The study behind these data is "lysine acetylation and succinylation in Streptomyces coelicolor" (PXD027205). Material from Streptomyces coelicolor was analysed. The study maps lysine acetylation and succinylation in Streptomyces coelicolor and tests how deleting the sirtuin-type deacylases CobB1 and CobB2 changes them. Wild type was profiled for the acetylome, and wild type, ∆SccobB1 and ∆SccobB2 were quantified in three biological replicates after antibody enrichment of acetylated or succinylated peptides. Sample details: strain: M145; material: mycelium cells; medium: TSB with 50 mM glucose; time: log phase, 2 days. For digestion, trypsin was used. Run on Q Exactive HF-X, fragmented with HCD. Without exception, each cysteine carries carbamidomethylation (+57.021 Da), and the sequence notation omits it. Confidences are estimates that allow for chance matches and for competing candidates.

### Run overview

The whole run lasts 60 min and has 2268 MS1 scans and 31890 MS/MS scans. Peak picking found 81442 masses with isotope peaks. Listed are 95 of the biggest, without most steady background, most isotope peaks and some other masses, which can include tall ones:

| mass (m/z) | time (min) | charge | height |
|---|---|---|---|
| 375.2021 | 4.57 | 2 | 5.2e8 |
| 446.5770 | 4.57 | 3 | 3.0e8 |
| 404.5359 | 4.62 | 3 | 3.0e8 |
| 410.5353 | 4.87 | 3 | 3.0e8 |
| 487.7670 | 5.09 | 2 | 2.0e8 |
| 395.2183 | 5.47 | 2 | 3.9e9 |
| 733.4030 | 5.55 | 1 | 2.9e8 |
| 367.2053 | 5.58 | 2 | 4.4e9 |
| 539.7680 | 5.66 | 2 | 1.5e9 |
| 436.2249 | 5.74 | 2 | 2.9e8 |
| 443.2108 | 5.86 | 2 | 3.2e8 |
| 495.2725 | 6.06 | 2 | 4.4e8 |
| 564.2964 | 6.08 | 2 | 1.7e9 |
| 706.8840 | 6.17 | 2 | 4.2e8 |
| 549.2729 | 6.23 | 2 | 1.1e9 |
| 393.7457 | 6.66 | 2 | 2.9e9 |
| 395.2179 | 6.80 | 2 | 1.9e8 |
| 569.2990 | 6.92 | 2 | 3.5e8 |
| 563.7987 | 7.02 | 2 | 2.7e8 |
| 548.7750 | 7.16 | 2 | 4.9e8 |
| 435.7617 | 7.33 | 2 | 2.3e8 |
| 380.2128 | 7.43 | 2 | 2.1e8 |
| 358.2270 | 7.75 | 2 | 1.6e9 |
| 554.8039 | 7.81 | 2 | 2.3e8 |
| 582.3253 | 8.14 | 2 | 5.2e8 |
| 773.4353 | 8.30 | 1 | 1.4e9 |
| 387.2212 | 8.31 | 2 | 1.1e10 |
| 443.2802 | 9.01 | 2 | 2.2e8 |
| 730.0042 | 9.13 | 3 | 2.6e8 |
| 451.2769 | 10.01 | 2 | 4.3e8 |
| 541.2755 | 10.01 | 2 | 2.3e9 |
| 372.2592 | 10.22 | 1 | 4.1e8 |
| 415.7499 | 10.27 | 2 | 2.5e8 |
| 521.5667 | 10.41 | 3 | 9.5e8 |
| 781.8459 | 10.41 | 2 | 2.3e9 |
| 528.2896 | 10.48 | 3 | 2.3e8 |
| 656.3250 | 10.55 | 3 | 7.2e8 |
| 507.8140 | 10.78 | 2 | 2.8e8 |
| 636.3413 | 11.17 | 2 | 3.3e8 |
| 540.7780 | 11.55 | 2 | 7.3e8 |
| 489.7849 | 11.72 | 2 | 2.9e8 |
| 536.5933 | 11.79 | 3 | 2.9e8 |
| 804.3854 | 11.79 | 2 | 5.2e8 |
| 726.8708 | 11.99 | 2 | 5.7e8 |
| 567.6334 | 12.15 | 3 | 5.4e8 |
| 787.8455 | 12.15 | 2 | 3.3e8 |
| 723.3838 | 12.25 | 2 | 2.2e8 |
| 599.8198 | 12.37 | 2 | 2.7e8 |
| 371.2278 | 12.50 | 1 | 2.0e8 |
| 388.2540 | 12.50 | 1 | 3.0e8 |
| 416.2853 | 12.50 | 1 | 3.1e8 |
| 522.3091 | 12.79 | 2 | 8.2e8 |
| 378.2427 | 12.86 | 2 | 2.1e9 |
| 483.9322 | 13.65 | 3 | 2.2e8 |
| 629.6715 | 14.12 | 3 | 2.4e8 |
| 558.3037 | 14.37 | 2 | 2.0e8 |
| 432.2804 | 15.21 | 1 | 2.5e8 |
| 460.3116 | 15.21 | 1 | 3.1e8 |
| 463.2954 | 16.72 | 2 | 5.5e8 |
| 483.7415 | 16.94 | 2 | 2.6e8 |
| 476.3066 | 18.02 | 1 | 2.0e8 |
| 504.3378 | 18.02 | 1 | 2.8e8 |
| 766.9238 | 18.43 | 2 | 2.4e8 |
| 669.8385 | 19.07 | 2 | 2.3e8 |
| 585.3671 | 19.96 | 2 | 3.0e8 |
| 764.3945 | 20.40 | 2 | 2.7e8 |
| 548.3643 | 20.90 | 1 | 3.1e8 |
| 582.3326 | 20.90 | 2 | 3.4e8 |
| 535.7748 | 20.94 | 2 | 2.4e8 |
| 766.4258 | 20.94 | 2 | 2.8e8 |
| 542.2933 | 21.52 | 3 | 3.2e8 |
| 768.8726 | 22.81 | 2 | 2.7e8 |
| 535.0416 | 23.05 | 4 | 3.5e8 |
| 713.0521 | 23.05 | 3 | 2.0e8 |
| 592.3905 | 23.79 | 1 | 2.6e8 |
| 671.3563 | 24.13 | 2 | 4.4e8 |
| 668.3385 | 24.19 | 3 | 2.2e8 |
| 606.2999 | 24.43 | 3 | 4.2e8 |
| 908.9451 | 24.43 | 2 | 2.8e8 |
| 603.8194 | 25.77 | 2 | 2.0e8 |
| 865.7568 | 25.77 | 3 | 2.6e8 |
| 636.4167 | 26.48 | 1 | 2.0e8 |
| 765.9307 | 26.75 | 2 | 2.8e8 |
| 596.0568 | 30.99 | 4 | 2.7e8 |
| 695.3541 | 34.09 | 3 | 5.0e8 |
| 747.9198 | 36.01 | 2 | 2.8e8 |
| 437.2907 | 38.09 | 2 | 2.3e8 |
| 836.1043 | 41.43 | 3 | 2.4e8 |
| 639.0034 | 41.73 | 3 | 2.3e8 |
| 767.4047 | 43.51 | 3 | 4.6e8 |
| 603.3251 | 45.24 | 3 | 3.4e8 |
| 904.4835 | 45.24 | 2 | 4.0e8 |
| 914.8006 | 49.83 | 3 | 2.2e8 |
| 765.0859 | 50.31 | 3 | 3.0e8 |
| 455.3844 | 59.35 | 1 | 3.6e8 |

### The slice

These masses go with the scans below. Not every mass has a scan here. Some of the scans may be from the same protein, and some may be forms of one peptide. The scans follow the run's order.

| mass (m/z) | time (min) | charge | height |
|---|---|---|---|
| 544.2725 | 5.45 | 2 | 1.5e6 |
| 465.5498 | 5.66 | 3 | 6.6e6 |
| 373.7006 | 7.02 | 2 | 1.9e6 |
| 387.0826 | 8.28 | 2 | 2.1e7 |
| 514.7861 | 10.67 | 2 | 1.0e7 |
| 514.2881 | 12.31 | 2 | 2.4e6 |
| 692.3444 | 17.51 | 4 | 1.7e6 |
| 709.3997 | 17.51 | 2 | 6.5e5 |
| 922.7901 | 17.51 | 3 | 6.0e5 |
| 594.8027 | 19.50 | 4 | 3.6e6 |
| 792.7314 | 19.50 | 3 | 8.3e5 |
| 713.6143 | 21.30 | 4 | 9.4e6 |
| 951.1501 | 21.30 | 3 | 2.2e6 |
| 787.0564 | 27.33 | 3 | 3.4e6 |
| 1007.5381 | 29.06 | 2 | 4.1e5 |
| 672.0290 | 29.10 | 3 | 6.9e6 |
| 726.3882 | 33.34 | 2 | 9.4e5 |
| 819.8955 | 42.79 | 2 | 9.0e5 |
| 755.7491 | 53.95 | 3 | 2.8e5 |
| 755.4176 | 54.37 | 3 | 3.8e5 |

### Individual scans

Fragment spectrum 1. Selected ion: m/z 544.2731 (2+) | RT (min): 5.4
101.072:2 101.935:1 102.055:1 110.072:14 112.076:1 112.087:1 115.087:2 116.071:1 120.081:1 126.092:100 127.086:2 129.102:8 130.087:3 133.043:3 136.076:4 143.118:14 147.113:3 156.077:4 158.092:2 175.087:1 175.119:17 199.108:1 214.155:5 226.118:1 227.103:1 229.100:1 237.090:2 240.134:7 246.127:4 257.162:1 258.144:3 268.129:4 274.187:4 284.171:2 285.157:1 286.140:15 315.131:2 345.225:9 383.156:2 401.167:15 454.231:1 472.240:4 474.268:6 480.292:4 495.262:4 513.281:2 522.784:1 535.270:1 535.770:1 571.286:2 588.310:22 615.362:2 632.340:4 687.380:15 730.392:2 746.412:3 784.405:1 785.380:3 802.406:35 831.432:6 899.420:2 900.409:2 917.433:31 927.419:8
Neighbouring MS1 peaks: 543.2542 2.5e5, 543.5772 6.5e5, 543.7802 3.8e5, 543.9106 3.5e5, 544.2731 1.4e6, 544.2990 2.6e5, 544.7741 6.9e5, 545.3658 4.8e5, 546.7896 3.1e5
Candidate: K[Acetyl]DDVNEAVR (99%)
Source protein: Aspartokinase (ask, Q9XAI7)
Assignments:
101.072 2 ?
101.935 1 ?
102.055 1 Imm-E
110.072 14 ?
112.076 1 ?
112.087 1 Imm-R-NH3
115.087 2 ?
116.071 1 ?
120.081 1 ?
126.092 100 Imm-K(ac)-NH3
127.086 2 ?
129.102 8 ?
130.087 3 ?
133.043 3 ?
136.076 4 ?
143.118 14 a1
147.113 3 ?
156.077 4 ?
158.092 2 y1-NH3
175.087 1 ?
175.119 17 y1
199.108 1 ?
214.155 5 ?
226.118 1 ?
227.103 1 ?
229.100 1 ?
237.090 2 ?
240.134 7 ?
246.127 4 ?
257.162 1 y2-NH3
258.144 3 a2
268.129 4 b2-H2O
274.187 4 y2
284.171 2 ?
285.157 1 ?
286.140 15 b2
315.131 2 NEA internal
345.225 9 y3
383.156 2 b3-H2O
401.167 15 b3
454.231 1 ?
472.240 4 ?
474.268 6 y4
480.292 4 ?
495.262 4 ?
513.281 2 ?
522.784 1 ?
535.270 1 precursor-H2O++
535.770 1 precursor-H2O++ iso1
571.286 2 y5-NH3
588.310 22 y5
615.362 2 ?
632.340 4 ?
687.380 15 y6
730.392 2 ?
746.412 3 ?
784.405 1 ?
785.380 3 y7-NH3
802.406 35 y7
831.432 6 ?
899.420 2 y8-H2O
900.409 2 y8-NH3
917.433 31 y8
927.419 8 ?

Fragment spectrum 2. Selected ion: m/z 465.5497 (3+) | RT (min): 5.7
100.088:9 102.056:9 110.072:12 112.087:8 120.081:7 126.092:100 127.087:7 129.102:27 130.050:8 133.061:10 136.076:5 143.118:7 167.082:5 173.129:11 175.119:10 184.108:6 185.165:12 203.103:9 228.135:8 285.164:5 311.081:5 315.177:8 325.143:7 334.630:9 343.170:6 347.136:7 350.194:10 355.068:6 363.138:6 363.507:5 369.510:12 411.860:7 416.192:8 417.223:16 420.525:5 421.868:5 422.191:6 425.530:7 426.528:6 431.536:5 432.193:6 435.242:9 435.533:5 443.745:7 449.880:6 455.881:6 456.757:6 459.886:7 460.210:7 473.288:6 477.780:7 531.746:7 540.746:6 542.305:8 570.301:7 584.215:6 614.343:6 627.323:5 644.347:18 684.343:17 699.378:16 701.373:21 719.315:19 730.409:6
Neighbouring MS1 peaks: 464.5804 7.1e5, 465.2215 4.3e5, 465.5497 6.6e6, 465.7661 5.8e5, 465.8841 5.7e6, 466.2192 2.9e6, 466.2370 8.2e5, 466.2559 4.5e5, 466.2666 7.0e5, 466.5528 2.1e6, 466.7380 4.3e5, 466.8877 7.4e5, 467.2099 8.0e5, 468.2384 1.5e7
Candidate: not identified

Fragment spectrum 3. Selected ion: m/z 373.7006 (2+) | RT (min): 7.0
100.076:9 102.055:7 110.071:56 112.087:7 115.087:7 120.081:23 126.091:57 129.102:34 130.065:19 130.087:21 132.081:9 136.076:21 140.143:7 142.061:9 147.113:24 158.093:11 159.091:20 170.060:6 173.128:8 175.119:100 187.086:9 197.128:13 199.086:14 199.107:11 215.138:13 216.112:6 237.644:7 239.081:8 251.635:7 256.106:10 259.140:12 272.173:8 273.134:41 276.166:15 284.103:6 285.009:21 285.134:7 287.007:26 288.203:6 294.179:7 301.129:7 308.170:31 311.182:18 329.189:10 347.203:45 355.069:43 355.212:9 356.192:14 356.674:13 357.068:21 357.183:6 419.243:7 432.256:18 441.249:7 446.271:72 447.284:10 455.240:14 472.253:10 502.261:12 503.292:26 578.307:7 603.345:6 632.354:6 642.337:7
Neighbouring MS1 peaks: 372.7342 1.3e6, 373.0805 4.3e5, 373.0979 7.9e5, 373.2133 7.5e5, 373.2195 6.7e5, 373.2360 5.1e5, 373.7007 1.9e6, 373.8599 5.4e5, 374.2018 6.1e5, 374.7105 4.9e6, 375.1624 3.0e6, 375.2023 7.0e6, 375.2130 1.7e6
Candidate: no peptide assigned

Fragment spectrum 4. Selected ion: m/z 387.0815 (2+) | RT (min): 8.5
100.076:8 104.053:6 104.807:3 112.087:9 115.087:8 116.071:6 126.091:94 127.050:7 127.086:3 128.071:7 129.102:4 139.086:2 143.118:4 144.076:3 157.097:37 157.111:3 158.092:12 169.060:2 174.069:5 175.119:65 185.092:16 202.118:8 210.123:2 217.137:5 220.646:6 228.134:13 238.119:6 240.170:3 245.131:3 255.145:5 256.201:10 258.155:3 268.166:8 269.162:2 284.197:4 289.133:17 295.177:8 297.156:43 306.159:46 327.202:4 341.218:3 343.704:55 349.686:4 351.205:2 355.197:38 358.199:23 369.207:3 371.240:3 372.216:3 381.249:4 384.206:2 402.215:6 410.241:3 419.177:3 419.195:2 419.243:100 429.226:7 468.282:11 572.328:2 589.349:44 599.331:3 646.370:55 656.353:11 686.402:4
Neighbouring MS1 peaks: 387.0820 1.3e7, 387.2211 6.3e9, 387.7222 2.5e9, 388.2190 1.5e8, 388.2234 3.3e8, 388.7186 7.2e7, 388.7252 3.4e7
Candidate: no peptide assigned

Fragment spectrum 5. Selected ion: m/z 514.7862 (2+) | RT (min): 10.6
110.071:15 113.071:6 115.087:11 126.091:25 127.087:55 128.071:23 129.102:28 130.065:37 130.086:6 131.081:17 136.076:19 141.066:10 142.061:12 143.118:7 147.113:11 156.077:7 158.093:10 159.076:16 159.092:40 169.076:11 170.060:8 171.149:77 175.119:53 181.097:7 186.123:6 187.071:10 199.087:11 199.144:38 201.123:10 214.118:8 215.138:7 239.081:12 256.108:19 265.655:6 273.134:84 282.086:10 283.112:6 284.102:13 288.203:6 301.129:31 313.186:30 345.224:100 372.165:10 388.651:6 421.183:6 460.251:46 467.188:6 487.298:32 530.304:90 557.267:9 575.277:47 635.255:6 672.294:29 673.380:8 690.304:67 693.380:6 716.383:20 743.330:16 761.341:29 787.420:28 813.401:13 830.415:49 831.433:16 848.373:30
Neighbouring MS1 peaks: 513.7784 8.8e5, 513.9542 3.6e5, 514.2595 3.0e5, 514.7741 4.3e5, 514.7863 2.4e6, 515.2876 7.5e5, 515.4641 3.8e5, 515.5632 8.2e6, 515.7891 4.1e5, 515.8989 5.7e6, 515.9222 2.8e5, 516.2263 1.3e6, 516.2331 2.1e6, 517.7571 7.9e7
Candidate: VVNWPK[Carbamyl]SR (90%)
Source protein: Glycosyl transferase (SCO1423, Q9RKY2)
Assignments:
110.071 15 ?
113.071 6 ?
115.087 11 ?
126.091 25 ?
127.087 55 ?
128.071 23 ?
129.102 28 ?
130.065 37 ?
130.086 6 ?
131.081 17 ?
136.076 19 ?
141.066 10 ?
142.061 12 ?
143.118 7 ?
147.113 11 ?
156.077 7 ?
158.093 10 y1-NH3
159.076 16 ?
159.092 40 Imm-W
169.076 11 ?
170.060 8 ?
171.149 77 a2
175.119 53 y1
181.097 7 ?
186.123 6 ?
187.071 10 ?
199.087 11 ?
199.144 38 b2
201.123 10 ?
214.118 8 ?
215.138 7 ?
239.081 12 ?
256.108 19 ?
265.655 6 y4++
273.134 84 ?
282.086 10 ?
283.112 6 ?
284.102 13 ?
288.203 6 ?
301.129 31 ?
313.186 30 b3
345.224 100 ?
372.165 10 ?
388.651 6 ?
421.183 6 ?
460.251 46 ?
467.188 6 ?
487.298 32 ?
530.304 90 y4
557.267 9 ?
575.277 47 ?
635.255 6 ?
672.294 29 ?
673.380 8 ?
690.304 67 ?
693.380 6 ?
716.383 20 y5
743.330 16 ?
761.341 29 ?
787.420 28 ?
813.401 13 y6-NH3
830.415 49 ?
831.433 16 ?
848.373 30 ?

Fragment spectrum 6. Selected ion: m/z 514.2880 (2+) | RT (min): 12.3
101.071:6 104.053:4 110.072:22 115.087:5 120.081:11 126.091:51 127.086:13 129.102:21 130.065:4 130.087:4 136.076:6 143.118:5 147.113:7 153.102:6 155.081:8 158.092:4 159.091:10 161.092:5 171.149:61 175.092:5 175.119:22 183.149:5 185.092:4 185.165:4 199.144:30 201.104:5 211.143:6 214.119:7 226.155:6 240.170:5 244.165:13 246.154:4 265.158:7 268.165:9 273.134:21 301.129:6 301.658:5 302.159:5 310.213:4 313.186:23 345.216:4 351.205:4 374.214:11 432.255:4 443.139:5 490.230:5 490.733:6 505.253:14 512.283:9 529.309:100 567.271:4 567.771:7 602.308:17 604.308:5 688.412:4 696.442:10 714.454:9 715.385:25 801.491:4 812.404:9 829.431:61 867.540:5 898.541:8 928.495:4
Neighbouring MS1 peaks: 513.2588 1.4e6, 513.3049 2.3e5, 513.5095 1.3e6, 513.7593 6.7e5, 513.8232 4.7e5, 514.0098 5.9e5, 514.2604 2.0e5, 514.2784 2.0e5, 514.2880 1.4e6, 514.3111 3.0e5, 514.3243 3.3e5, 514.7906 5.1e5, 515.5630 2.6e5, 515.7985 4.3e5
Relative to scan 5, the neutral mass is about 1.00 Da lighter. Shared peaks include that scan's b2, b3 and y1. Shifted by that mass, divided by the ion's charge: scan 5's y4 to 529.309, y4++ to 265.158, y5 to 715.385.
Candidate: VVNWPK[Acetyl]SR (99%)
Source protein: Glycosyl transferase (SCO1423, Q9RKY2)
Assignments:
101.071 6 ?
104.053 4 ?
110.072 22 ?
115.087 5 ?
120.081 11 ?
126.091 51 Imm-K(ac)-NH3
127.086 13 ?
129.102 21 ?
130.065 4 ?
130.087 4 ?
136.076 6 ?
143.118 5 Imm-K(ac)
147.113 7 ?
153.102 6 ?
155.081 8 ?
158.092 4 y1-NH3
159.091 10 Imm-W
161.092 5 ?
171.149 61 a2
175.092 5 ?
175.119 22 y1
183.149 5 ?
185.092 4 ?
185.165 4 ?
199.144 30 b2
201.104 5 ?
211.143 6 ?
214.119 7 VN internal
226.155 6 ?
240.170 5 PK[Acetyl]-CO internal
244.165 13 ?
246.154 4 ?
265.158 7 y4++
268.165 9 PK[Acetyl] internal
273.134 21 NW-CO internal
301.129 6 NW internal
301.658 5 ?
302.159 5 ?
310.213 4 ?
313.186 23 b3
345.216 4 ?
351.205 4 ?
374.214 11 ?
432.255 4 y3
443.139 5 ?
490.230 5 ?
490.733 6 ?
505.253 14 ?
512.283 9 y4-NH3
529.309 100 y4
567.271 4 ?
567.771 7 ?
602.308 17 ?
604.308 5 ?
688.412 4 ?
696.442 10 ?
714.454 9 ?
715.385 25 y5
801.491 4 ?
812.404 9 y6-NH3
829.431 61 y6
867.540 5 ?
898.541 8 ?
928.495 4 y7

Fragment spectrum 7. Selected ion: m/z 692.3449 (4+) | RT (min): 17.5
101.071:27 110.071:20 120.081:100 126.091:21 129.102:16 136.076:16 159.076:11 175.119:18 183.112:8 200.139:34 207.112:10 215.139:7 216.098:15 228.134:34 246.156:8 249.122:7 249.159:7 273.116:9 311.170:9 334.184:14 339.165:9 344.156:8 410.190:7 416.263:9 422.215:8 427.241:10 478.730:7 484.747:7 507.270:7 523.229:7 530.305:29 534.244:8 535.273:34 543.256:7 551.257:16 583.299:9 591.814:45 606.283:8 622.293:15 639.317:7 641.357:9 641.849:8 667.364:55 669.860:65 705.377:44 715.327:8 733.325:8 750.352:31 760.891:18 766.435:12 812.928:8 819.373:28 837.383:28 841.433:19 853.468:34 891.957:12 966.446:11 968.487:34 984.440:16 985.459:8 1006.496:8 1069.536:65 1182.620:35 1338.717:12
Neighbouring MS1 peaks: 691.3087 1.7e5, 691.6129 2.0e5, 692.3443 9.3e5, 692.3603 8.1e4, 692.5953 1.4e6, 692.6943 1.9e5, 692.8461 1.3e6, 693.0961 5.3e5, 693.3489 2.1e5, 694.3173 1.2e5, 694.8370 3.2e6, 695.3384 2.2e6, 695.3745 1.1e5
Candidate: NLGHEAQSFTGSQAGVITDSVHNK[Acetyl]AR (99%)
Source protein: Aspartokinase (ask, Q9XAI7)
Assignments:
101.071 27 Imm-Q
110.071 20 Imm-H
120.081 100 Imm-F
126.091 21 Imm-K(ac)-NH3
129.102 16 ?
136.076 16 ?
159.076 11 TG internal
175.119 18 y1
183.112 8 ?
200.139 34 a2
207.112 10 ?
215.139 7 IT internal
216.098 15 QS internal
228.134 34 b2
246.156 8 y2
249.122 7 FT internal
249.159 7 ?
273.116 9 ?
311.170 9 ?
334.184 14 y5++
339.165 9 ?
344.156 8 GSQA internal
410.190 7 b8-H2O++
416.263 9 y3
422.215 8 b4
427.241 10 ?
478.730 7 ?
484.747 7 y8++
507.270 7 ?
523.229 7 ?
530.305 29 y4
534.244 8 b10-H2O++
535.273 34 y9++
543.256 7 b10++
551.257 16 b5
583.299 9 y10-NH3++
591.814 45 y10++
606.283 8 ?
622.293 15 b6
639.317 7 ?
641.357 9 ?
641.849 8 ?
667.364 55 y5
669.860 65 y12++
705.377 44 y13++
715.327 8 ?
733.325 8 b7-NH3
750.352 31 b7
760.891 18 y14-NH3++
766.435 12 y6
812.928 8 y15++
819.373 28 b8-H2O
837.383 28 b8
841.433 19 y16++
853.468 34 y7
891.957 12 y17++
966.446 11 b9-H2O
968.487 34 y8
984.440 16 ?
985.459 8 ?
1006.496 8 ?
1069.536 65 y9
1182.620 35 y10
1338.717 12 y12

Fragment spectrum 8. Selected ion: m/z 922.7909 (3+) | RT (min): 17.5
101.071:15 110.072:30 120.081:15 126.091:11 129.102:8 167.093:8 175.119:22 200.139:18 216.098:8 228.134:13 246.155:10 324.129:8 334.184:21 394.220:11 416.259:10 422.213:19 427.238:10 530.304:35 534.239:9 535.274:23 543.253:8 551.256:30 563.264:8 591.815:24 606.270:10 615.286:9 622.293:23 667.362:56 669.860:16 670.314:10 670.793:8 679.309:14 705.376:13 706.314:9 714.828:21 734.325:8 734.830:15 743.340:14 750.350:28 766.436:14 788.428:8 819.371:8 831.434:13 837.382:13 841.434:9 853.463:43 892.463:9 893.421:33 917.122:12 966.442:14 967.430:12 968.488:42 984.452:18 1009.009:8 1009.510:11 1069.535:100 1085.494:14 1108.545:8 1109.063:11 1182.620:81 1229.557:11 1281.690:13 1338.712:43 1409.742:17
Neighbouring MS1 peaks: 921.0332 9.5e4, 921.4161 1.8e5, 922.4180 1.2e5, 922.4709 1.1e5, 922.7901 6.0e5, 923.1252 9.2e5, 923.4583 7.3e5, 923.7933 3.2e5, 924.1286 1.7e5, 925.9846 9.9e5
Same neutral mass as scan 7, at another charge and at about the same time. The peaks in common include scan 7's y9, y9++, y10, y10++, y12, y12++, y13++ and y16++.
Candidate: NLGHEAQSFTGSQAGVITDSVHNK[Acetyl]AR (99%)
Source protein: Aspartokinase (ask, Q9XAI7)
Assignments:
101.071 15 Imm-Q
110.072 30 Imm-H
120.081 15 Imm-F
126.091 11 Imm-K(ac)-NH3
129.102 8 ?
167.093 8 ?
175.119 22 y1
200.139 18 a2
216.098 8 QS internal
228.134 13 b2
246.155 10 y2
324.129 8 GHE internal
334.184 21 y5++
394.220 11 a4
416.259 10 y3
422.213 19 b4
427.238 10 y7++
530.304 35 y4
534.239 9 ?
535.274 23 y9++
543.253 8 b10++
551.256 30 b5
563.264 8 ?
591.815 24 y10++
606.270 10 b12-H2O++
615.286 9 b12++
622.293 23 b6
667.362 56 y5
669.860 16 y12++
670.314 10 ?
670.793 8 b13-NH3++
679.309 14 b13++
705.376 13 y13++
706.314 9 b14-NH3++
714.828 21 b14++
734.325 8 ?
734.830 15 b15-NH3++
743.340 14 b15++
750.350 28 b7
766.436 14 y6
788.428 8 ?
819.371 8 b8-H2O
831.434 13 ?
837.382 13 b8
841.434 9 y16++
853.463 43 y7
892.463 9 ?
893.421 33 ?
917.122 12 precursor-NH3+++
966.442 14 b9-H2O
967.430 12 b9-NH3
968.488 42 y8
984.452 18 b9
1009.009 8 y19++
1009.510 11 y19++ iso1
1069.535 100 y9
1085.494 14 b10
1108.545 8 y21++
1109.063 11 ?
1182.620 81 y10
1229.557 11 b12
1281.690 13 y11
1338.712 43 y12
1409.742 17 y13

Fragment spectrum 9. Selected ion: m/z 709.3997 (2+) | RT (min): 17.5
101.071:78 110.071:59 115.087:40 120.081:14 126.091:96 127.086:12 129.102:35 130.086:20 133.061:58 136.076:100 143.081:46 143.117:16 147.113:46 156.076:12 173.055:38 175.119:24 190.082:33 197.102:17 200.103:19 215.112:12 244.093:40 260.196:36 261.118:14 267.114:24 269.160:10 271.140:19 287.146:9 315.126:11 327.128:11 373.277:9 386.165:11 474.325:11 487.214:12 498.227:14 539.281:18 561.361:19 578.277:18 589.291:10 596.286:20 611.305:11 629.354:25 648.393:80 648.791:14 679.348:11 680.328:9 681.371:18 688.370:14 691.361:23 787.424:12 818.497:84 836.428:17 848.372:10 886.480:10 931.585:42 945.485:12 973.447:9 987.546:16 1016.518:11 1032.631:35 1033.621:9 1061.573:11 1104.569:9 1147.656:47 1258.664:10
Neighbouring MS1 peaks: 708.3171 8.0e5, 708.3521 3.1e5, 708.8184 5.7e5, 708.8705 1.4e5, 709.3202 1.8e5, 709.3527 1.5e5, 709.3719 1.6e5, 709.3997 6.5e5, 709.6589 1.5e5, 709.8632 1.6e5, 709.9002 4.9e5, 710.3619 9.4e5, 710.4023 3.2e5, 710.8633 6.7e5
Candidate: AAQDTLK[Acetyl]SSTIIK (99%)
Source protein: serine-type D-Ala-D-Ala carboxypeptidase (SCO4439, Q9KZY7)
Assignments:
101.071 78 Imm-Q
110.071 59 ?
115.087 40 a2
120.081 14 ?
126.091 96 Imm-K(ac)-NH3
127.086 12 ?
129.102 35 y1-H2O
130.086 20 y1-NH3
133.061 58 ?
136.076 100 ?
143.081 46 b2
143.117 16 Imm-K(ac)
147.113 46 y1
156.076 12 ?
173.055 38 ?
175.119 24 ?
190.082 33 ?
197.102 17 ?
200.103 19 ?
215.112 12 ?
244.093 40 ?
260.196 36 y2
261.118 14 ?
267.114 24 ?
269.160 10 ?
271.140 19 b3
287.146 9 ?
315.126 11 ?
327.128 11 ?
373.277 9 y3
386.165 11 b4
474.325 11 y4
487.214 12 b5
498.227 14 ?
539.281 18 ?
561.361 19 y5
578.277 18 ?
589.291 10 ?
596.286 20 ?
611.305 11 ?
629.354 25 y11-H2O++
648.393 80 y6
648.791 14 ?
679.348 11 ?
680.328 9 ?
681.371 18 ?
688.370 14 ?
691.361 23 ?
787.424 12 ?
818.497 84 y7
836.428 17 ?
848.372 10 ?
886.480 10 ?
931.585 42 y8
945.485 12 ?
973.447 9 ?
987.546 16 ?
1016.518 11 ?
1032.631 35 y9
1033.621 9 ?
1061.573 11 ?
1104.569 9 ?
1147.656 47 y10
1258.664 10 ?

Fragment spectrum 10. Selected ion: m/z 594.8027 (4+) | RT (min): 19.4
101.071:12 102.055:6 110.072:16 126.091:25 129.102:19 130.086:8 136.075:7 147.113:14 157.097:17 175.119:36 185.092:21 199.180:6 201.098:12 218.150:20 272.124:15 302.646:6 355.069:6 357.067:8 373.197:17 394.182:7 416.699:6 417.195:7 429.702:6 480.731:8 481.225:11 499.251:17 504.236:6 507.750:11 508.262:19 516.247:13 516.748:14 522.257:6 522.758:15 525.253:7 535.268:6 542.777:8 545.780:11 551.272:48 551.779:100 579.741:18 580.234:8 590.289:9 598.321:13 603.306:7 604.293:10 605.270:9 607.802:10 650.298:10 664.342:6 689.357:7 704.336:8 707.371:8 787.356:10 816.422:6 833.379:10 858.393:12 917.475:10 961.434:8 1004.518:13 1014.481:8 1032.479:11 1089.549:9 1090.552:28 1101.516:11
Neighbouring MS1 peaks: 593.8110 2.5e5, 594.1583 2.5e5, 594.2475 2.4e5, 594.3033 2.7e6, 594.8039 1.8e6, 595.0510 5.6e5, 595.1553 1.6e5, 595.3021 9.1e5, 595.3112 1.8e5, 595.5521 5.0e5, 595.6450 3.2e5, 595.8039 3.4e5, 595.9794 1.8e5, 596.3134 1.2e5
Candidate: QGEK[Acetyl]HVEQALISGVAHDTSEAK (90%)
Source protein: Aspartokinase (ask, Q9XAI7)
Assignments:
101.071 12 a1
102.055 6 Imm-E
110.072 16 Imm-H
126.091 25 Imm-K(ac)-NH3
129.102 19 y1-H2O
130.086 8 y1-NH3
136.075 7 ?
147.113 14 y1
157.097 17 GV internal
175.119 36 ?
185.092 21 ?
199.180 6 ?
201.098 12 ?
218.150 20 y2
272.124 15 ?
302.646 6 b5-H2O++
355.069 6 ?
357.067 8 ?
373.197 17 ?
394.182 7 y7++
416.699 6 b7-H2O++
417.195 7 y4-NH3
429.702 6 y8++
480.731 8 b8-H2O++
481.225 11 b8-NH3++
499.251 17 ?
504.236 6 ?
507.750 11 y10++
508.262 19 ?
516.247 13 b9-H2O++
516.748 14 b9-H2O++ iso1
522.257 6 ?
522.758 15 ?
525.253 7 b9++
535.268 6 y5
542.777 8 ?
545.780 11 ?
551.272 48 ?
551.779 100 ?
579.741 18 ?
580.234 8 ?
590.289 9 ?
598.321 13 ?
603.306 7 ?
604.293 10 ?
605.270 9 b5-NH3
607.802 10 y12++
650.298 10 y6
664.342 6 y13++
689.357 7 ?
704.336 8 b6-NH3
707.371 8 ?
787.356 10 y7
816.422 6 ?
833.379 10 b7-NH3
858.393 12 y8
917.475 10 ?
961.434 8 b8-NH3
1004.518 13 ?
1014.481 8 y10
1032.479 11 b9-NH3
1089.549 9 ?
1090.552 28 ?
1101.516 11 y11

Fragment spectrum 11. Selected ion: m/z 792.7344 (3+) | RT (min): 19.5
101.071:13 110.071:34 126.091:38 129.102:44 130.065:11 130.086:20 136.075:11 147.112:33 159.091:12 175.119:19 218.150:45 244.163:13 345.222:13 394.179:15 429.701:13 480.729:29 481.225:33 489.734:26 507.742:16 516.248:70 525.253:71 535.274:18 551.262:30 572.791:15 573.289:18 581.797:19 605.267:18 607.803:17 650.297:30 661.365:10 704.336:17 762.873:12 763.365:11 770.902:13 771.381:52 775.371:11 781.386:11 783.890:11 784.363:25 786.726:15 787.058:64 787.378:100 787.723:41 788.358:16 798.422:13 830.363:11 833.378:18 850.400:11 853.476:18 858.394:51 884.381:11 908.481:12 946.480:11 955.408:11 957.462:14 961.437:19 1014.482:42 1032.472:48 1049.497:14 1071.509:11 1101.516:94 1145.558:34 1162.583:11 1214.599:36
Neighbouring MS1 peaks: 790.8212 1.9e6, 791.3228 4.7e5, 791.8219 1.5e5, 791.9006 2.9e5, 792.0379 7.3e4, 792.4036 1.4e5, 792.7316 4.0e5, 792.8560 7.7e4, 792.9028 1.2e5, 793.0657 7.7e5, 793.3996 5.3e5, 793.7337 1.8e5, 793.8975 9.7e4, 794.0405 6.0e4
Same neutral mass as scan 10, at another charge and at about the same time. The peaks in common include that scan's y6, y7++, y8, y8++, y10, y10++, y11 and y12++.
Candidate: QGEK[Acetyl]HVEQALISGVAHDTSEAK (99%)
Source protein: Aspartokinase (ask, Q9XAI7)
Assignments:
101.071 13 a1
110.071 34 Imm-H
126.091 38 Imm-K(ac)-NH3
129.102 44 y1-H2O
130.065 11 ?
130.086 20 y1-NH3
136.075 11 ?
147.112 33 y1
159.091 12 ?
175.119 19 ?
218.150 45 y2
244.163 13 ?
345.222 13 ?
394.179 15 y7++
429.701 13 y8++
480.729 29 b8-H2O++
481.225 33 b8-NH3++
489.734 26 b8++
507.742 16 y10++
516.248 70 b9-H2O++
525.253 71 b9++
535.274 18 y5
551.262 30 y11++
572.791 15 b10-H2O++
573.289 18 b10-H2O++ iso1
581.797 19 b10++
605.267 18 b5-NH3
607.803 17 y12++
650.297 30 y6
661.365 10 ?
704.336 17 b6-NH3
762.873 12 ?
763.365 11 ?
770.902 13 ?
771.381 52 ?
775.371 11 ?
781.386 11 ?
783.890 11 ?
784.363 25 ?
786.726 15 precursor-H2O+++
787.058 64 precursor-NH3+++
787.378 100 ?
787.723 41 ?
788.358 16 ?
798.422 13 ?
830.363 11 ?
833.378 18 b7-NH3
850.400 11 b7
853.476 18 ?
858.394 51 y8
884.381 11 ?
908.481 12 ?
946.480 11 y18++
955.408 11 ?
957.462 14 y9
961.437 19 b8-NH3
1014.482 42 y10
1032.472 48 b9-NH3
1049.497 14 b9
1071.509 11 b20-NH3++
1101.516 94 y11
1145.558 34 b10-NH3
1162.583 11 b10
1214.599 36 y12

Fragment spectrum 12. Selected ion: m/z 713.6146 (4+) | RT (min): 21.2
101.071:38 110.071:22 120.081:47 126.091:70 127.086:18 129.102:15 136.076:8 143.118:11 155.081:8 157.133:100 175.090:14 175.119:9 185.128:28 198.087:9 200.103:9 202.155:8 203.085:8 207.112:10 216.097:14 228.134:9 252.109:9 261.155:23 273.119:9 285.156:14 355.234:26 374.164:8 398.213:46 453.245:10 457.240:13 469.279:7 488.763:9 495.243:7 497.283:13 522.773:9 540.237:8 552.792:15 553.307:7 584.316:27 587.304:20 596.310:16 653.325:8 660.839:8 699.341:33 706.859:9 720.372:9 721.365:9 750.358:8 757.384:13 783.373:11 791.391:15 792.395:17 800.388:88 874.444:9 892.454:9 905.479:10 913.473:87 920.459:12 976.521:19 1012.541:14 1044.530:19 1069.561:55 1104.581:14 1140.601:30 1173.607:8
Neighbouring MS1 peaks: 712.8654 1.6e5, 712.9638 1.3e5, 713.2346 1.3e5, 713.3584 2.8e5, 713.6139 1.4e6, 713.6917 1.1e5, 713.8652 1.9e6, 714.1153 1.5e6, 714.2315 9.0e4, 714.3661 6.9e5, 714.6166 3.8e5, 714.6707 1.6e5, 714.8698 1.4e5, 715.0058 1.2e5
Candidate: AIK[Acetyl]NLGHEAQSFTGSQAGVITDSVHNK (99%)
Source protein: Aspartokinase (ask, Q9XAI7)
Assignments:
101.071 38 Imm-Q
110.071 22 Imm-H
120.081 47 Imm-F
126.091 70 Imm-K(ac)-NH3
127.086 18 ?
129.102 15 y1-H2O
136.076 8 ?
143.118 11 Imm-K(ac)
155.081 8 ?
157.133 100 a2
175.090 14 ?
175.119 9 ?
185.128 28 b2
198.087 9 QS-H2O internal
200.103 9 AQ internal
202.155 8 ?
203.085 8 ?
207.112 10 ?
216.097 14 QS internal
228.134 9 NL internal
252.109 9 HN internal
261.155 23 y2
273.119 9 GSQ internal
285.156 14 K[Acetyl]N internal
355.234 26 b3
374.164 8 TGSQ internal
398.213 46 y3
453.245 10 b8++
457.240 13 y8++
469.279 7 b4
488.763 9 b9++
495.243 7 ?
497.283 13 y4
522.773 9 ?
540.237 8 ?
552.792 15 b10++
553.307 7 ?
584.316 27 y5
587.304 20 b11-H2O++
596.310 16 b11++
653.325 8 ?
660.839 8 b12-H2O++
699.341 33 y6
706.859 9 y14++
720.372 9 b13++
721.365 9 ?
750.358 8 ?
757.384 13 y15++
783.373 11 ?
791.391 15 ?
792.395 17 b15++
800.388 88 y7
874.444 9 ?
892.454 9 ?
905.479 10 b8
913.473 87 y8
920.459 12 b18++
976.521 19 b9
1012.541 14 y9
1044.530 19 ?
1069.561 55 y10
1104.581 14 b10
1140.601 30 y11
1173.607 8 b11-H2O

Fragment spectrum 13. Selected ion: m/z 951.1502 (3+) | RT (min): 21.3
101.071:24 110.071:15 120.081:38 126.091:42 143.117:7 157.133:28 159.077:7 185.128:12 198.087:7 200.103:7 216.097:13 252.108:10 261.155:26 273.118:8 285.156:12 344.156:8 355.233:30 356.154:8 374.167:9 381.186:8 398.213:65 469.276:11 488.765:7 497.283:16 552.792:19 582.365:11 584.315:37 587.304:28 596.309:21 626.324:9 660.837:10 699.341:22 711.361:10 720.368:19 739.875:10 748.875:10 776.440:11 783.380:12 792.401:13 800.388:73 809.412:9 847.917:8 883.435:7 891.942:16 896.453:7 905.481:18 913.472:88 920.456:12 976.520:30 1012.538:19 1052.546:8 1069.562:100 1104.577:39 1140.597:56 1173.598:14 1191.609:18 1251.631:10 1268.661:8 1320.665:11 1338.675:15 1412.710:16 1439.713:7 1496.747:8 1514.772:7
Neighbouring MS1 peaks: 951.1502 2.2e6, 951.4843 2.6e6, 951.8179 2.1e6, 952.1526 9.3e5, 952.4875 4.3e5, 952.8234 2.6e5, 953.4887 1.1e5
Same neutral mass as scan 12, at another charge and at about the same time. The peaks in common include scan 12's y4, y5, y6, y7, y8, y9, y10 and y11.
Candidate: AIK[Acetyl]NLGHEAQSFTGSQAGVITDSVHNK (99%)
Source protein: Aspartokinase (ask, Q9XAI7)
Assignments:
101.071 24 Imm-Q
110.071 15 Imm-H
120.081 38 Imm-F
126.091 42 Imm-K(ac)-NH3
143.117 7 Imm-K(ac)
157.133 28 a2
159.077 7 TG internal
185.128 12 b2
198.087 7 QS-H2O internal
200.103 7 AQ internal
216.097 13 QS internal
252.108 10 HN internal
261.155 26 y2
273.118 8 GSQ internal
285.156 12 K[Acetyl]N internal
344.156 8 GSQA internal
355.233 30 b3
356.154 8 ?
374.167 9 TGSQ internal
381.186 8 y3-NH3
398.213 65 y3
469.276 11 b4
488.765 7 b9++
497.283 16 y4
552.792 19 b10++
582.365 11 b5
584.315 37 y5
587.304 28 b11-H2O++
596.309 21 b11++
626.324 9 y12-NH3++
660.837 10 b12-H2O++
699.341 22 y6
711.361 10 b13-H2O++
720.368 19 b13++
739.875 10 b14-H2O++
748.875 10 b14++
776.440 11 b7
783.380 12 b15-H2O++
792.401 13 ?
800.388 73 y7
809.412 9 ?
847.917 8 b16-NH3++
883.435 7 b17-NH3++
891.942 16 b17++
896.453 7 y8-NH3
905.481 18 b8
913.472 88 y8
920.456 12 b18++
976.520 30 b9
1012.538 19 y9
1052.546 8 ?
1069.562 100 y10
1104.577 39 b10
1140.597 56 y11
1173.598 14 b11-H2O
1191.609 18 b11
1251.631 10 y12-NH3
1268.661 8 y12
1320.665 11 b12-H2O
1338.675 15 b12
1412.710 16 y14
1439.713 7 b13
1496.747 8 b14
1514.772 7 ?

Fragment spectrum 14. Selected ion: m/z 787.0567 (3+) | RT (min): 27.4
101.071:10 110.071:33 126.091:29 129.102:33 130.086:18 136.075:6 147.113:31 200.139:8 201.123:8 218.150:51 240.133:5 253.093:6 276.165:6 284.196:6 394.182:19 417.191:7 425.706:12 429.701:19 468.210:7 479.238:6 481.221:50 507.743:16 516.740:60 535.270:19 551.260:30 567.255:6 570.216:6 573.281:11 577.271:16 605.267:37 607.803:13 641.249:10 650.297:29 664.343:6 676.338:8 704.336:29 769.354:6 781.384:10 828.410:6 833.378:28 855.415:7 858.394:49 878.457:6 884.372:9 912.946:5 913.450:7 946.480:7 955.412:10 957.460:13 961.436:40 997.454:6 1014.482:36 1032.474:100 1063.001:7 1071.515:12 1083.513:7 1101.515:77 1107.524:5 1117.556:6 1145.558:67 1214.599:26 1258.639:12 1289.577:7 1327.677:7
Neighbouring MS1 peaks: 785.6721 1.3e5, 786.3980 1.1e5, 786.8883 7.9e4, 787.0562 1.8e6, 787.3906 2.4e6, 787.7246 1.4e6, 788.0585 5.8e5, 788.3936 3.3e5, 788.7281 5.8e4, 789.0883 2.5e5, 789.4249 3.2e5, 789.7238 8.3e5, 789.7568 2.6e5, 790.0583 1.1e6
Relative to scan 11, the neutral mass is about 17.03 Da lighter. Recurring here: that scan's y9, y10, y10++, y11, y11++, y12, y12++ and y18++. Moved by the same mass, divided by the ion's charge: scan 11's b7 to 833.378, b8++ to 481.221, b9 to 1032.474, b9++ to 516.740, b10 to 1145.558.
Candidate: [Gln->pyro-Glu]-QGEK[Acetyl]HVEQALISGVAHDTSEAK (99%)
Source protein: Aspartokinase (ask, Q9XAI7)
Assignments:
101.071 10 Imm-Q
110.071 33 Imm-H
126.091 29 Imm-K(ac)-NH3
129.102 33 y1-H2O
130.086 18 y1-NH3
136.075 6 ?
147.113 31 y1
200.139 8 y2-H2O
201.123 8 y2-NH3
218.150 51 y2
240.133 5 ?
253.093 6 HD internal
276.165 6 ?
284.196 6 ?
394.182 19 y7++
417.191 7 b7++
425.706 12 ?
429.701 19 y8++
468.210 7 b4
479.238 6 y9++
481.221 50 b8++
507.743 16 y10++
516.740 60 b9++
535.270 19 y5
551.260 30 y11++
567.255 6 ?
570.216 6 ?
573.281 11 b10++
577.271 16 a5
605.267 37 b5
607.803 13 y12++
641.249 10 ?
650.297 29 y6
664.343 6 y13++
676.338 8 a6
704.336 29 b6
769.354 6 ?
781.384 10 precursor-NH3+++
828.410 6 y16++
833.378 28 b7
855.415 7 ?
858.394 49 y8
878.457 6 ?
884.372 9 ?
912.946 5 b17++
913.450 7 b17++ iso1
946.480 7 y18++
955.412 10 ?
957.460 13 y9
961.436 40 b8
997.454 6 y10-NH3
1014.482 36 y10
1032.474 100 b9
1063.001 7 b20-NH3++
1071.515 12 b20++
1083.513 7 y11-H2O
1101.515 77 y11
1107.524 5 ?
1117.556 6 a10
1145.558 67 b10
1214.599 26 y12
1258.639 12 b11
1289.577 7 ?
1327.677 7 y13

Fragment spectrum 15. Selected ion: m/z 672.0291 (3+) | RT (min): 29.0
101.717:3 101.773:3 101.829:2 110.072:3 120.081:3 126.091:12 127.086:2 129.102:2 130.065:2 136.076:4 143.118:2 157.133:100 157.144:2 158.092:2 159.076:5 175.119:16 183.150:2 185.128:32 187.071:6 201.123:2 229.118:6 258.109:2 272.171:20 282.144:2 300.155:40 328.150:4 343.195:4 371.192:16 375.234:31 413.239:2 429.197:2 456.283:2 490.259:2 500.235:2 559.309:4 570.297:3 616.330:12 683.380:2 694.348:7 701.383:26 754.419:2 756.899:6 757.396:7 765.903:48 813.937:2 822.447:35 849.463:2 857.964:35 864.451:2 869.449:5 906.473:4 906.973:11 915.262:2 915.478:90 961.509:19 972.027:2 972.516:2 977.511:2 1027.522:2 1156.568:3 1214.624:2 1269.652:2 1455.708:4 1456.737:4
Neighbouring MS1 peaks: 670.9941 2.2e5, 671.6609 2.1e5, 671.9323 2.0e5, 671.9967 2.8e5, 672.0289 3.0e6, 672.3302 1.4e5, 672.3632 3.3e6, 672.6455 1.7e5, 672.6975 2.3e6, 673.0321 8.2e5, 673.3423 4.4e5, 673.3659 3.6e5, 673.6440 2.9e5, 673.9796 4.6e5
Candidate: AIDALEK[Acetyl]NRPGIGFDSLR (99%)
Source protein: Aspartokinase (ask, Q9XAI7)
Assignments:
101.717 3 ?
101.773 3 ?
101.829 2 ?
110.072 3 ?
120.081 3 Imm-F
126.091 12 Imm-K(ac)-NH3
127.086 2 ?
129.102 2 ?
130.065 2 ?
136.076 4 ?
143.118 2 Imm-K(ac)
157.133 100 a2
157.144 2 ?
158.092 2 y1-NH3
159.076 5 DA-CO internal
175.119 16 y1
183.150 2 ?
185.128 32 b2
187.071 6 DA internal
201.123 2 SL internal
229.118 6 ID internal
258.109 2 ?
272.171 20 ?
282.144 2 b3-H2O
300.155 40 b3
328.150 4 ?
343.195 4 a4
371.192 16 b4
375.234 31 y3
413.239 2 LEK[Acetyl] internal
429.197 2 DALE internal
456.283 2 ?
490.259 2 y4
500.235 2 ?
559.309 4 y10++
570.297 3 EK[Acetyl]NR internal
616.330 12 y11++
683.380 2 ?
694.348 7 y6
701.383 26 y12++
754.419 2 ?
756.899 6 y13-H2O++
757.396 7 y13-NH3++
765.903 48 y13++
813.937 2 y14-NH3++
822.447 35 y14++
849.463 2 ?
857.964 35 y15++
864.451 2 y8
869.449 5 ?
906.473 4 y16-H2O++
906.973 11 y16-NH3++
915.262 2 ?
915.478 90 y16++
961.509 19 y9
972.027 2 y17++
972.516 2 ?
977.511 2 ?
1027.522 2 ?
1156.568 3 ?
1214.624 2 y11-NH3
1269.652 2 ?
1455.708 4 ?
1456.737 4 ?

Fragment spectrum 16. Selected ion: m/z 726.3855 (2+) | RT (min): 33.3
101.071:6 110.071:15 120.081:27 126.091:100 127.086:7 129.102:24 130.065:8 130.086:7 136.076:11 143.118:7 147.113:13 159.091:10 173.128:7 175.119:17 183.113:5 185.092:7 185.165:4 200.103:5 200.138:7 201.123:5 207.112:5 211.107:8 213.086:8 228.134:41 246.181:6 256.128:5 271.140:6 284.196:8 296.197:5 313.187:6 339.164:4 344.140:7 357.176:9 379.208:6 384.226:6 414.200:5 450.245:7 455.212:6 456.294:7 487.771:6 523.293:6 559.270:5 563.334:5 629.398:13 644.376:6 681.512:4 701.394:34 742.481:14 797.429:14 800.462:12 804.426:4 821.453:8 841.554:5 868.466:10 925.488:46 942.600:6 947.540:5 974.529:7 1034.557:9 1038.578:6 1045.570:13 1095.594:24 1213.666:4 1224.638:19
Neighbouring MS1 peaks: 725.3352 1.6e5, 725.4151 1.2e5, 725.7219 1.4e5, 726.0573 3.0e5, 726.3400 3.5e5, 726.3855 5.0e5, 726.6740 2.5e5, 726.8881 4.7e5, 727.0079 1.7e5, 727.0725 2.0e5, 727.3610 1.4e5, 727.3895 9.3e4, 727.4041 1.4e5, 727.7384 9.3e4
Candidate: GK[Acetyl]EGLGAAYLAGFR (99%)
Source protein: Glycosyl transferase (SCO1423, Q9RKY2)
Assignments:
101.071 6 ?
110.071 15 ?
120.081 27 Imm-F
126.091 100 Imm-K(ac)-NH3
127.086 7 ?
129.102 24 ?
130.065 8 ?
130.086 7 ?
136.076 11 Imm-Y
143.118 7 Imm-K(ac)
147.113 13 ?
159.091 10 ?
173.128 7 ?
175.119 17 y1
183.113 5 ?
185.092 7 ?
185.165 4 ?
200.103 5 GAA internal
200.138 7 a2
201.123 5 ?
207.112 5 ?
211.107 8 b2-NH3
213.086 8 ?
228.134 41 b2
246.181 6 ?
256.128 5 ?
271.140 6 ?
284.196 8 ?
296.197 5 ?
313.187 6 LGAA internal
339.164 4 b3-H2O
344.140 7 ?
357.176 9 b3
379.208 6 y3
384.226 6 ?
414.200 5 b4
450.245 7 y4
455.212 6 ?
456.294 7 ?
487.771 6 ?
523.293 6 ?
559.270 5 ?
563.334 5 y5
629.398 13 ?
644.376 6 ?
681.512 4 ?
701.394 34 ?
742.481 14 ?
797.429 14 y7
800.462 12 ?
804.426 4 ?
821.453 8 ?
841.554 5 ?
868.466 10 y8
925.488 46 y9
942.600 6 ?
947.540 5 ?
974.529 7 ?
1034.557 9 ?
1038.578 6 y10
1045.570 13 ?
1095.594 24 y11
1213.666 4 ?
1224.638 19 y12

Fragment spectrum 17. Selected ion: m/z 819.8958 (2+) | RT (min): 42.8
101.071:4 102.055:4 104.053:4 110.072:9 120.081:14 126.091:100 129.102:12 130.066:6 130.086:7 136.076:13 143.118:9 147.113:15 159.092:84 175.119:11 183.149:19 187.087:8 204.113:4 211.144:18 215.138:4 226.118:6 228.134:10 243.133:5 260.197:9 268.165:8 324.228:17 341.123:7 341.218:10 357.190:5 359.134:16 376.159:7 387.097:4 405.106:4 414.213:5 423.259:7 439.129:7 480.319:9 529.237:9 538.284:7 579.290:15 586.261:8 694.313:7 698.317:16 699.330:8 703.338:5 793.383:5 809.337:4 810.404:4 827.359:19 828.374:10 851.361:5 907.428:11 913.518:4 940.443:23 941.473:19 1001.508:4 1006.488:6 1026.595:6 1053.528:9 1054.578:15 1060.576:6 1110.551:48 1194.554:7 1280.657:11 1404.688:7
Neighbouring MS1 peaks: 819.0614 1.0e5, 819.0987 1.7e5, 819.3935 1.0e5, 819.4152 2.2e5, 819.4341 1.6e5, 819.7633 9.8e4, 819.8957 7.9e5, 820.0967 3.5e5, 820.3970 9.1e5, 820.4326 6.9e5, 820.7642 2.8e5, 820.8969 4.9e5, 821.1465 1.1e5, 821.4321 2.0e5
Candidate: DGWK[Acetyl]GLLECDYLK (99%)
Source protein: ATP-dependent 6-phosphofructokinase 3 (pfkA3, Q9FC99)
Assignments:
101.071 4 ?
102.055 4 Imm-E
104.053 4 ?
110.072 9 ?
120.081 14 ?
126.091 100 Imm-K(ac)-NH3
129.102 12 y1-H2O
130.066 6 ?
130.086 7 y1-NH3
136.076 13 Imm-Y
143.118 9 Imm-K(ac)
147.113 15 y1
159.092 84 Imm-W
175.119 11 ?
183.149 19 ?
187.087 8 ?
204.113 4 ?
211.144 18 ?
215.138 4 LE-CO internal
226.118 6 ?
228.134 10 K[Acetyl]G internal
243.133 5 LE internal
260.197 9 y2
268.165 8 ?
324.228 17 ?
341.123 7 b3-H2O
341.218 10 K[Acetyl]GL internal
357.190 5 WK[Acetyl] internal
359.134 16 b3
376.159 7 ?
387.097 4 ECD-H2O internal
405.106 4 ECD internal
414.213 5 GWK[Acetyl] internal
423.259 7 y3
439.129 7 CDY internal
480.319 9 ?
529.237 9 b4
538.284 7 y4
579.290 15 ?
586.261 8 b5
694.313 7 ?
698.317 16 y5
699.330 8 ?
703.338 5 ?
793.383 5 ?
809.337 4 ?
810.404 4 ?
827.359 19 y6
828.374 10 ?
851.361 5 ?
907.428 11 ?
913.518 4 ?
940.443 23 y7
941.473 19 b8
1001.508 4 ?
1006.488 6 ?
1026.595 6 ?
1053.528 9 y8
1054.578 15 ?
1060.576 6 ?
1110.551 48 y9
1194.554 7 ?
1280.657 11 y10
1404.688 7 ?

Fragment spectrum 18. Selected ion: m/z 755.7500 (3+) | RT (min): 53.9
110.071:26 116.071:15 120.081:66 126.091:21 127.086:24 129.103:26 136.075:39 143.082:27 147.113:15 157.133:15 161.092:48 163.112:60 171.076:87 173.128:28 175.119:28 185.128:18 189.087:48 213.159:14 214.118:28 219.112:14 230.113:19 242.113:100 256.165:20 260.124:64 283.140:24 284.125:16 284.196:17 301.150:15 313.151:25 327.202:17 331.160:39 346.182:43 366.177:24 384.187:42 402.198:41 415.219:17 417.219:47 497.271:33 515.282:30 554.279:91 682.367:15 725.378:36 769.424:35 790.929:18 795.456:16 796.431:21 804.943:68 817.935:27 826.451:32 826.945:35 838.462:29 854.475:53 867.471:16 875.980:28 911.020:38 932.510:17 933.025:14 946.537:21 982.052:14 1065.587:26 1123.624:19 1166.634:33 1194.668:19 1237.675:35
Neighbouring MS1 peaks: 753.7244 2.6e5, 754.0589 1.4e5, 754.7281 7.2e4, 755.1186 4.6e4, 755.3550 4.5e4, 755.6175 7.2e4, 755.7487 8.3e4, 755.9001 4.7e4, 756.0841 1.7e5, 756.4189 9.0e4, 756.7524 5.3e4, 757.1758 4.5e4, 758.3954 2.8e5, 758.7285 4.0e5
Candidate: TSAAALVATELATNLLK[Carbamyl]HAGGGR (90%)
Source protein: PPM-type phosphatase domain-containing protein (SCO7321, Q9K4J3)
Assignments:
110.071 26 Imm-H
116.071 15 ?
120.081 66 ?
126.091 21 ?
127.086 24 ?
129.103 26 ?
136.075 39 ?
143.082 27 AA internal
147.113 15 ?
157.133 15 AL-CO internal
161.092 48 a2
163.112 60 ?
171.076 87 b2-H2O
173.128 28 ?
175.119 28 y1
185.128 18 AL internal
189.087 48 b2
213.159 14 LV internal
214.118 28 AAA internal
219.112 14 ?
230.113 19 SAA internal
242.113 100 b3-H2O
256.165 20 AAL internal
260.124 64 b3
283.140 24 ?
284.125 16 ?
284.196 17 ALV internal
301.150 15 SAAA internal
313.151 25 b4-H2O
327.202 17 AAAL internal
331.160 39 b4
346.182 43 y4
366.177 24 ?
384.187 42 b5-H2O
402.198 41 b5
415.219 17 ATEL internal
417.219 47 y5
497.271 33 b6-H2O
515.282 30 b6
554.279 91 y6
682.367 15 ?
725.378 36 y7
769.424 35 ?
790.929 18 y15++
795.456 16 ?
796.431 21 ?
804.943 68 ?
817.935 27 y16-NH3++
826.451 32 y16++
826.945 35 ?
838.462 29 y8
854.475 53 ?
867.471 16 y17-NH3++
875.980 28 y17++
911.020 38 ?
932.510 17 ?
933.025 14 ?
946.537 21 ?
982.052 14 ?
1065.587 26 y10
1123.624 19 ?
1166.634 33 y11
1194.668 19 ?
1237.675 35 y12

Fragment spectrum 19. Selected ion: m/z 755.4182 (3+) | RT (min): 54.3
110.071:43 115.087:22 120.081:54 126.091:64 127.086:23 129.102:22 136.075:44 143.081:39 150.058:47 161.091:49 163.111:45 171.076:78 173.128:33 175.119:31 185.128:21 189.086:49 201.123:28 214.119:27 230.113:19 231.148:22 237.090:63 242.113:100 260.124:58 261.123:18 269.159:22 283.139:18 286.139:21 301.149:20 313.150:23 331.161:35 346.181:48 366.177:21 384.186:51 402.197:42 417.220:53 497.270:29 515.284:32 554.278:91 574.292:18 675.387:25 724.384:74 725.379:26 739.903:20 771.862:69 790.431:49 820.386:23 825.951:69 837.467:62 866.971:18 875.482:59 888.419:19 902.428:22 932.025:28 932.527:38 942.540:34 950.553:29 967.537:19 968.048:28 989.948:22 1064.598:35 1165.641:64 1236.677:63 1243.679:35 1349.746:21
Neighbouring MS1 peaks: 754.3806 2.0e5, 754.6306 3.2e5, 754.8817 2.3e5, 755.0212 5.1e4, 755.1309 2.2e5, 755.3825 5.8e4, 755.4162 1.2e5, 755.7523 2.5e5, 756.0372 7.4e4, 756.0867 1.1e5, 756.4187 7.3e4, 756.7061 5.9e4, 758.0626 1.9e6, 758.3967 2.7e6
Relative to scan 18, the neutral mass is about 1.00 Da lighter. Recurring here: scan 18's b3, b4, b5, b6, y1, y4, y5 and y6. Moved by the same mass: that scan's y7 to 724.384, y8 to 837.467, y10 to 1064.598, y11 to 1165.641, y12 to 1236.677.
Candidate: TSAAALVATELATNLLK[Acetyl]HAGGGR (99%)
Source protein: PPM-type phosphatase domain-containing protein (SCO7321, Q9K4J3)
Assignments:
110.071 43 Imm-H
115.087 22 AA-CO internal
120.081 54 ?
126.091 64 Imm-K(ac)-NH3
127.086 23 ?
129.102 22 ?
136.075 44 ?
143.081 39 AA internal
150.058 47 ?
161.091 49 a2
163.111 45 ?
171.076 78 b2-H2O
173.128 33 ?
175.119 31 y1
185.128 21 AL internal
189.086 49 b2
201.123 28 ?
214.119 27 AAA internal
230.113 19 SAA internal
231.148 22 ?
237.090 63 ?
242.113 100 b3-H2O
260.124 58 b3
261.123 18 ?
269.159 22 ?
283.139 18 ?
286.139 21 ?
301.149 20 SAAA internal
313.150 23 b4-H2O
331.161 35 b4
346.181 48 y4
366.177 21 ?
384.186 51 b5-H2O
402.197 42 b5
417.220 53 y5
497.270 29 b6-H2O
515.284 32 b6
554.278 91 y6
574.292 18 ?
675.387 25 y13++
724.384 74 y7
725.379 26 ?
739.903 20 y14++
771.862 69 ?
790.431 49 y15++
820.386 23 ?
825.951 69 y16++
837.467 62 y8
866.971 18 y17-NH3++
875.482 59 y17++
888.419 19 ?
902.428 22 ?
932.025 28 y18++
932.527 38 y18++ iso1
942.540 34 ?
950.553 29 y9
967.537 19 y19++
968.048 28 ?
989.948 22 ?
1064.598 35 y10
1165.641 64 y11
1236.677 63 y12
1243.679 35 ?
1349.746 21 ?

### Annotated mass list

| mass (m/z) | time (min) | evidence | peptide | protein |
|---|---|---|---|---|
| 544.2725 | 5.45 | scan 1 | K[Acetyl]DDVNEAVR | ask |
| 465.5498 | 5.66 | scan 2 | unassigned | - |
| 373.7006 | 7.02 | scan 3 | unassigned | - |
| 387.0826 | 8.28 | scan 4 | unassigned | - |
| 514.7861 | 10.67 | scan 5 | VVNWPK[Carbamyl]SR | Glycosyl transferase (Q9RKY2) |
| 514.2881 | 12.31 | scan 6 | VVNWPK[Acetyl]SR | Glycosyl transferase (Q9RKY2) |
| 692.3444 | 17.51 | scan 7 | NLGHEAQSFTGSQAGVITDSVHNK[Acetyl]AR | ask |
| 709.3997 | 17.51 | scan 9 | AAQDTLK[Acetyl]SSTIIK | serine-type D-Ala-D-Ala carboxypeptidase (Q9KZY7) |
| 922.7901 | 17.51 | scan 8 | NLGHEAQSFTGSQAGVITDSVHNK[Acetyl]AR | ask |
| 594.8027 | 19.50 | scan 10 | QGEK[Acetyl]HVEQALISGVAHDTSEAK | ask |
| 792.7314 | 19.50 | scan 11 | QGEK[Acetyl]HVEQALISGVAHDTSEAK | ask |
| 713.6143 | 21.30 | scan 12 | AIK[Acetyl]NLGHEAQSFTGSQAGVITDSVHNK | ask |
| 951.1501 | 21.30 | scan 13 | AIK[Acetyl]NLGHEAQSFTGSQAGVITDSVHNK | ask |
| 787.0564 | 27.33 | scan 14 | [Gln->pyro-Glu]-QGEK[Acetyl]HVEQALISGVAHDTSEAK | ask |
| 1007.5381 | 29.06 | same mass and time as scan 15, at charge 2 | AIDALEK[Acetyl]NRPGIGFDSLR | ask |
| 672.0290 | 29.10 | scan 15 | AIDALEK[Acetyl]NRPGIGFDSLR | ask |
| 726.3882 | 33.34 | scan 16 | GK[Acetyl]EGLGAAYLAGFR | Glycosyl transferase (Q9RKY2) |
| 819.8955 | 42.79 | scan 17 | DGWK[Acetyl]GLLECDYLK | pfkA3 |
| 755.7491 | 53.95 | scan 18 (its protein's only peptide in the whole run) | TSAAALVATELATNLLK[Carbamyl]HAGGGR | PPM-type phosphatase domain-containing protein (Q9K4J3) (rests on one peptide) |
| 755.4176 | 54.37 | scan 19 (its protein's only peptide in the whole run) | TSAAALVATELATNLLK[Acetyl]HAGGGR | PPM-type phosphatase domain-containing protein (Q9K4J3) (rests on one peptide) |

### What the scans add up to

- Scans 1, 7, 8, 10, 11, 12, 13, 14 and 15: 5 peptides of Aspartokinase (ask, Q9XAI7). These scans cover residues 84-112, 248-269, 325-342 and 394-402 of its 425 residues.
- Scans 5, 6 and 16: 2 peptides of Glycosyl transferase (SCO1423, Q9RKY2). These scans cover residues 84-97 and 145-152 of its 302 residues.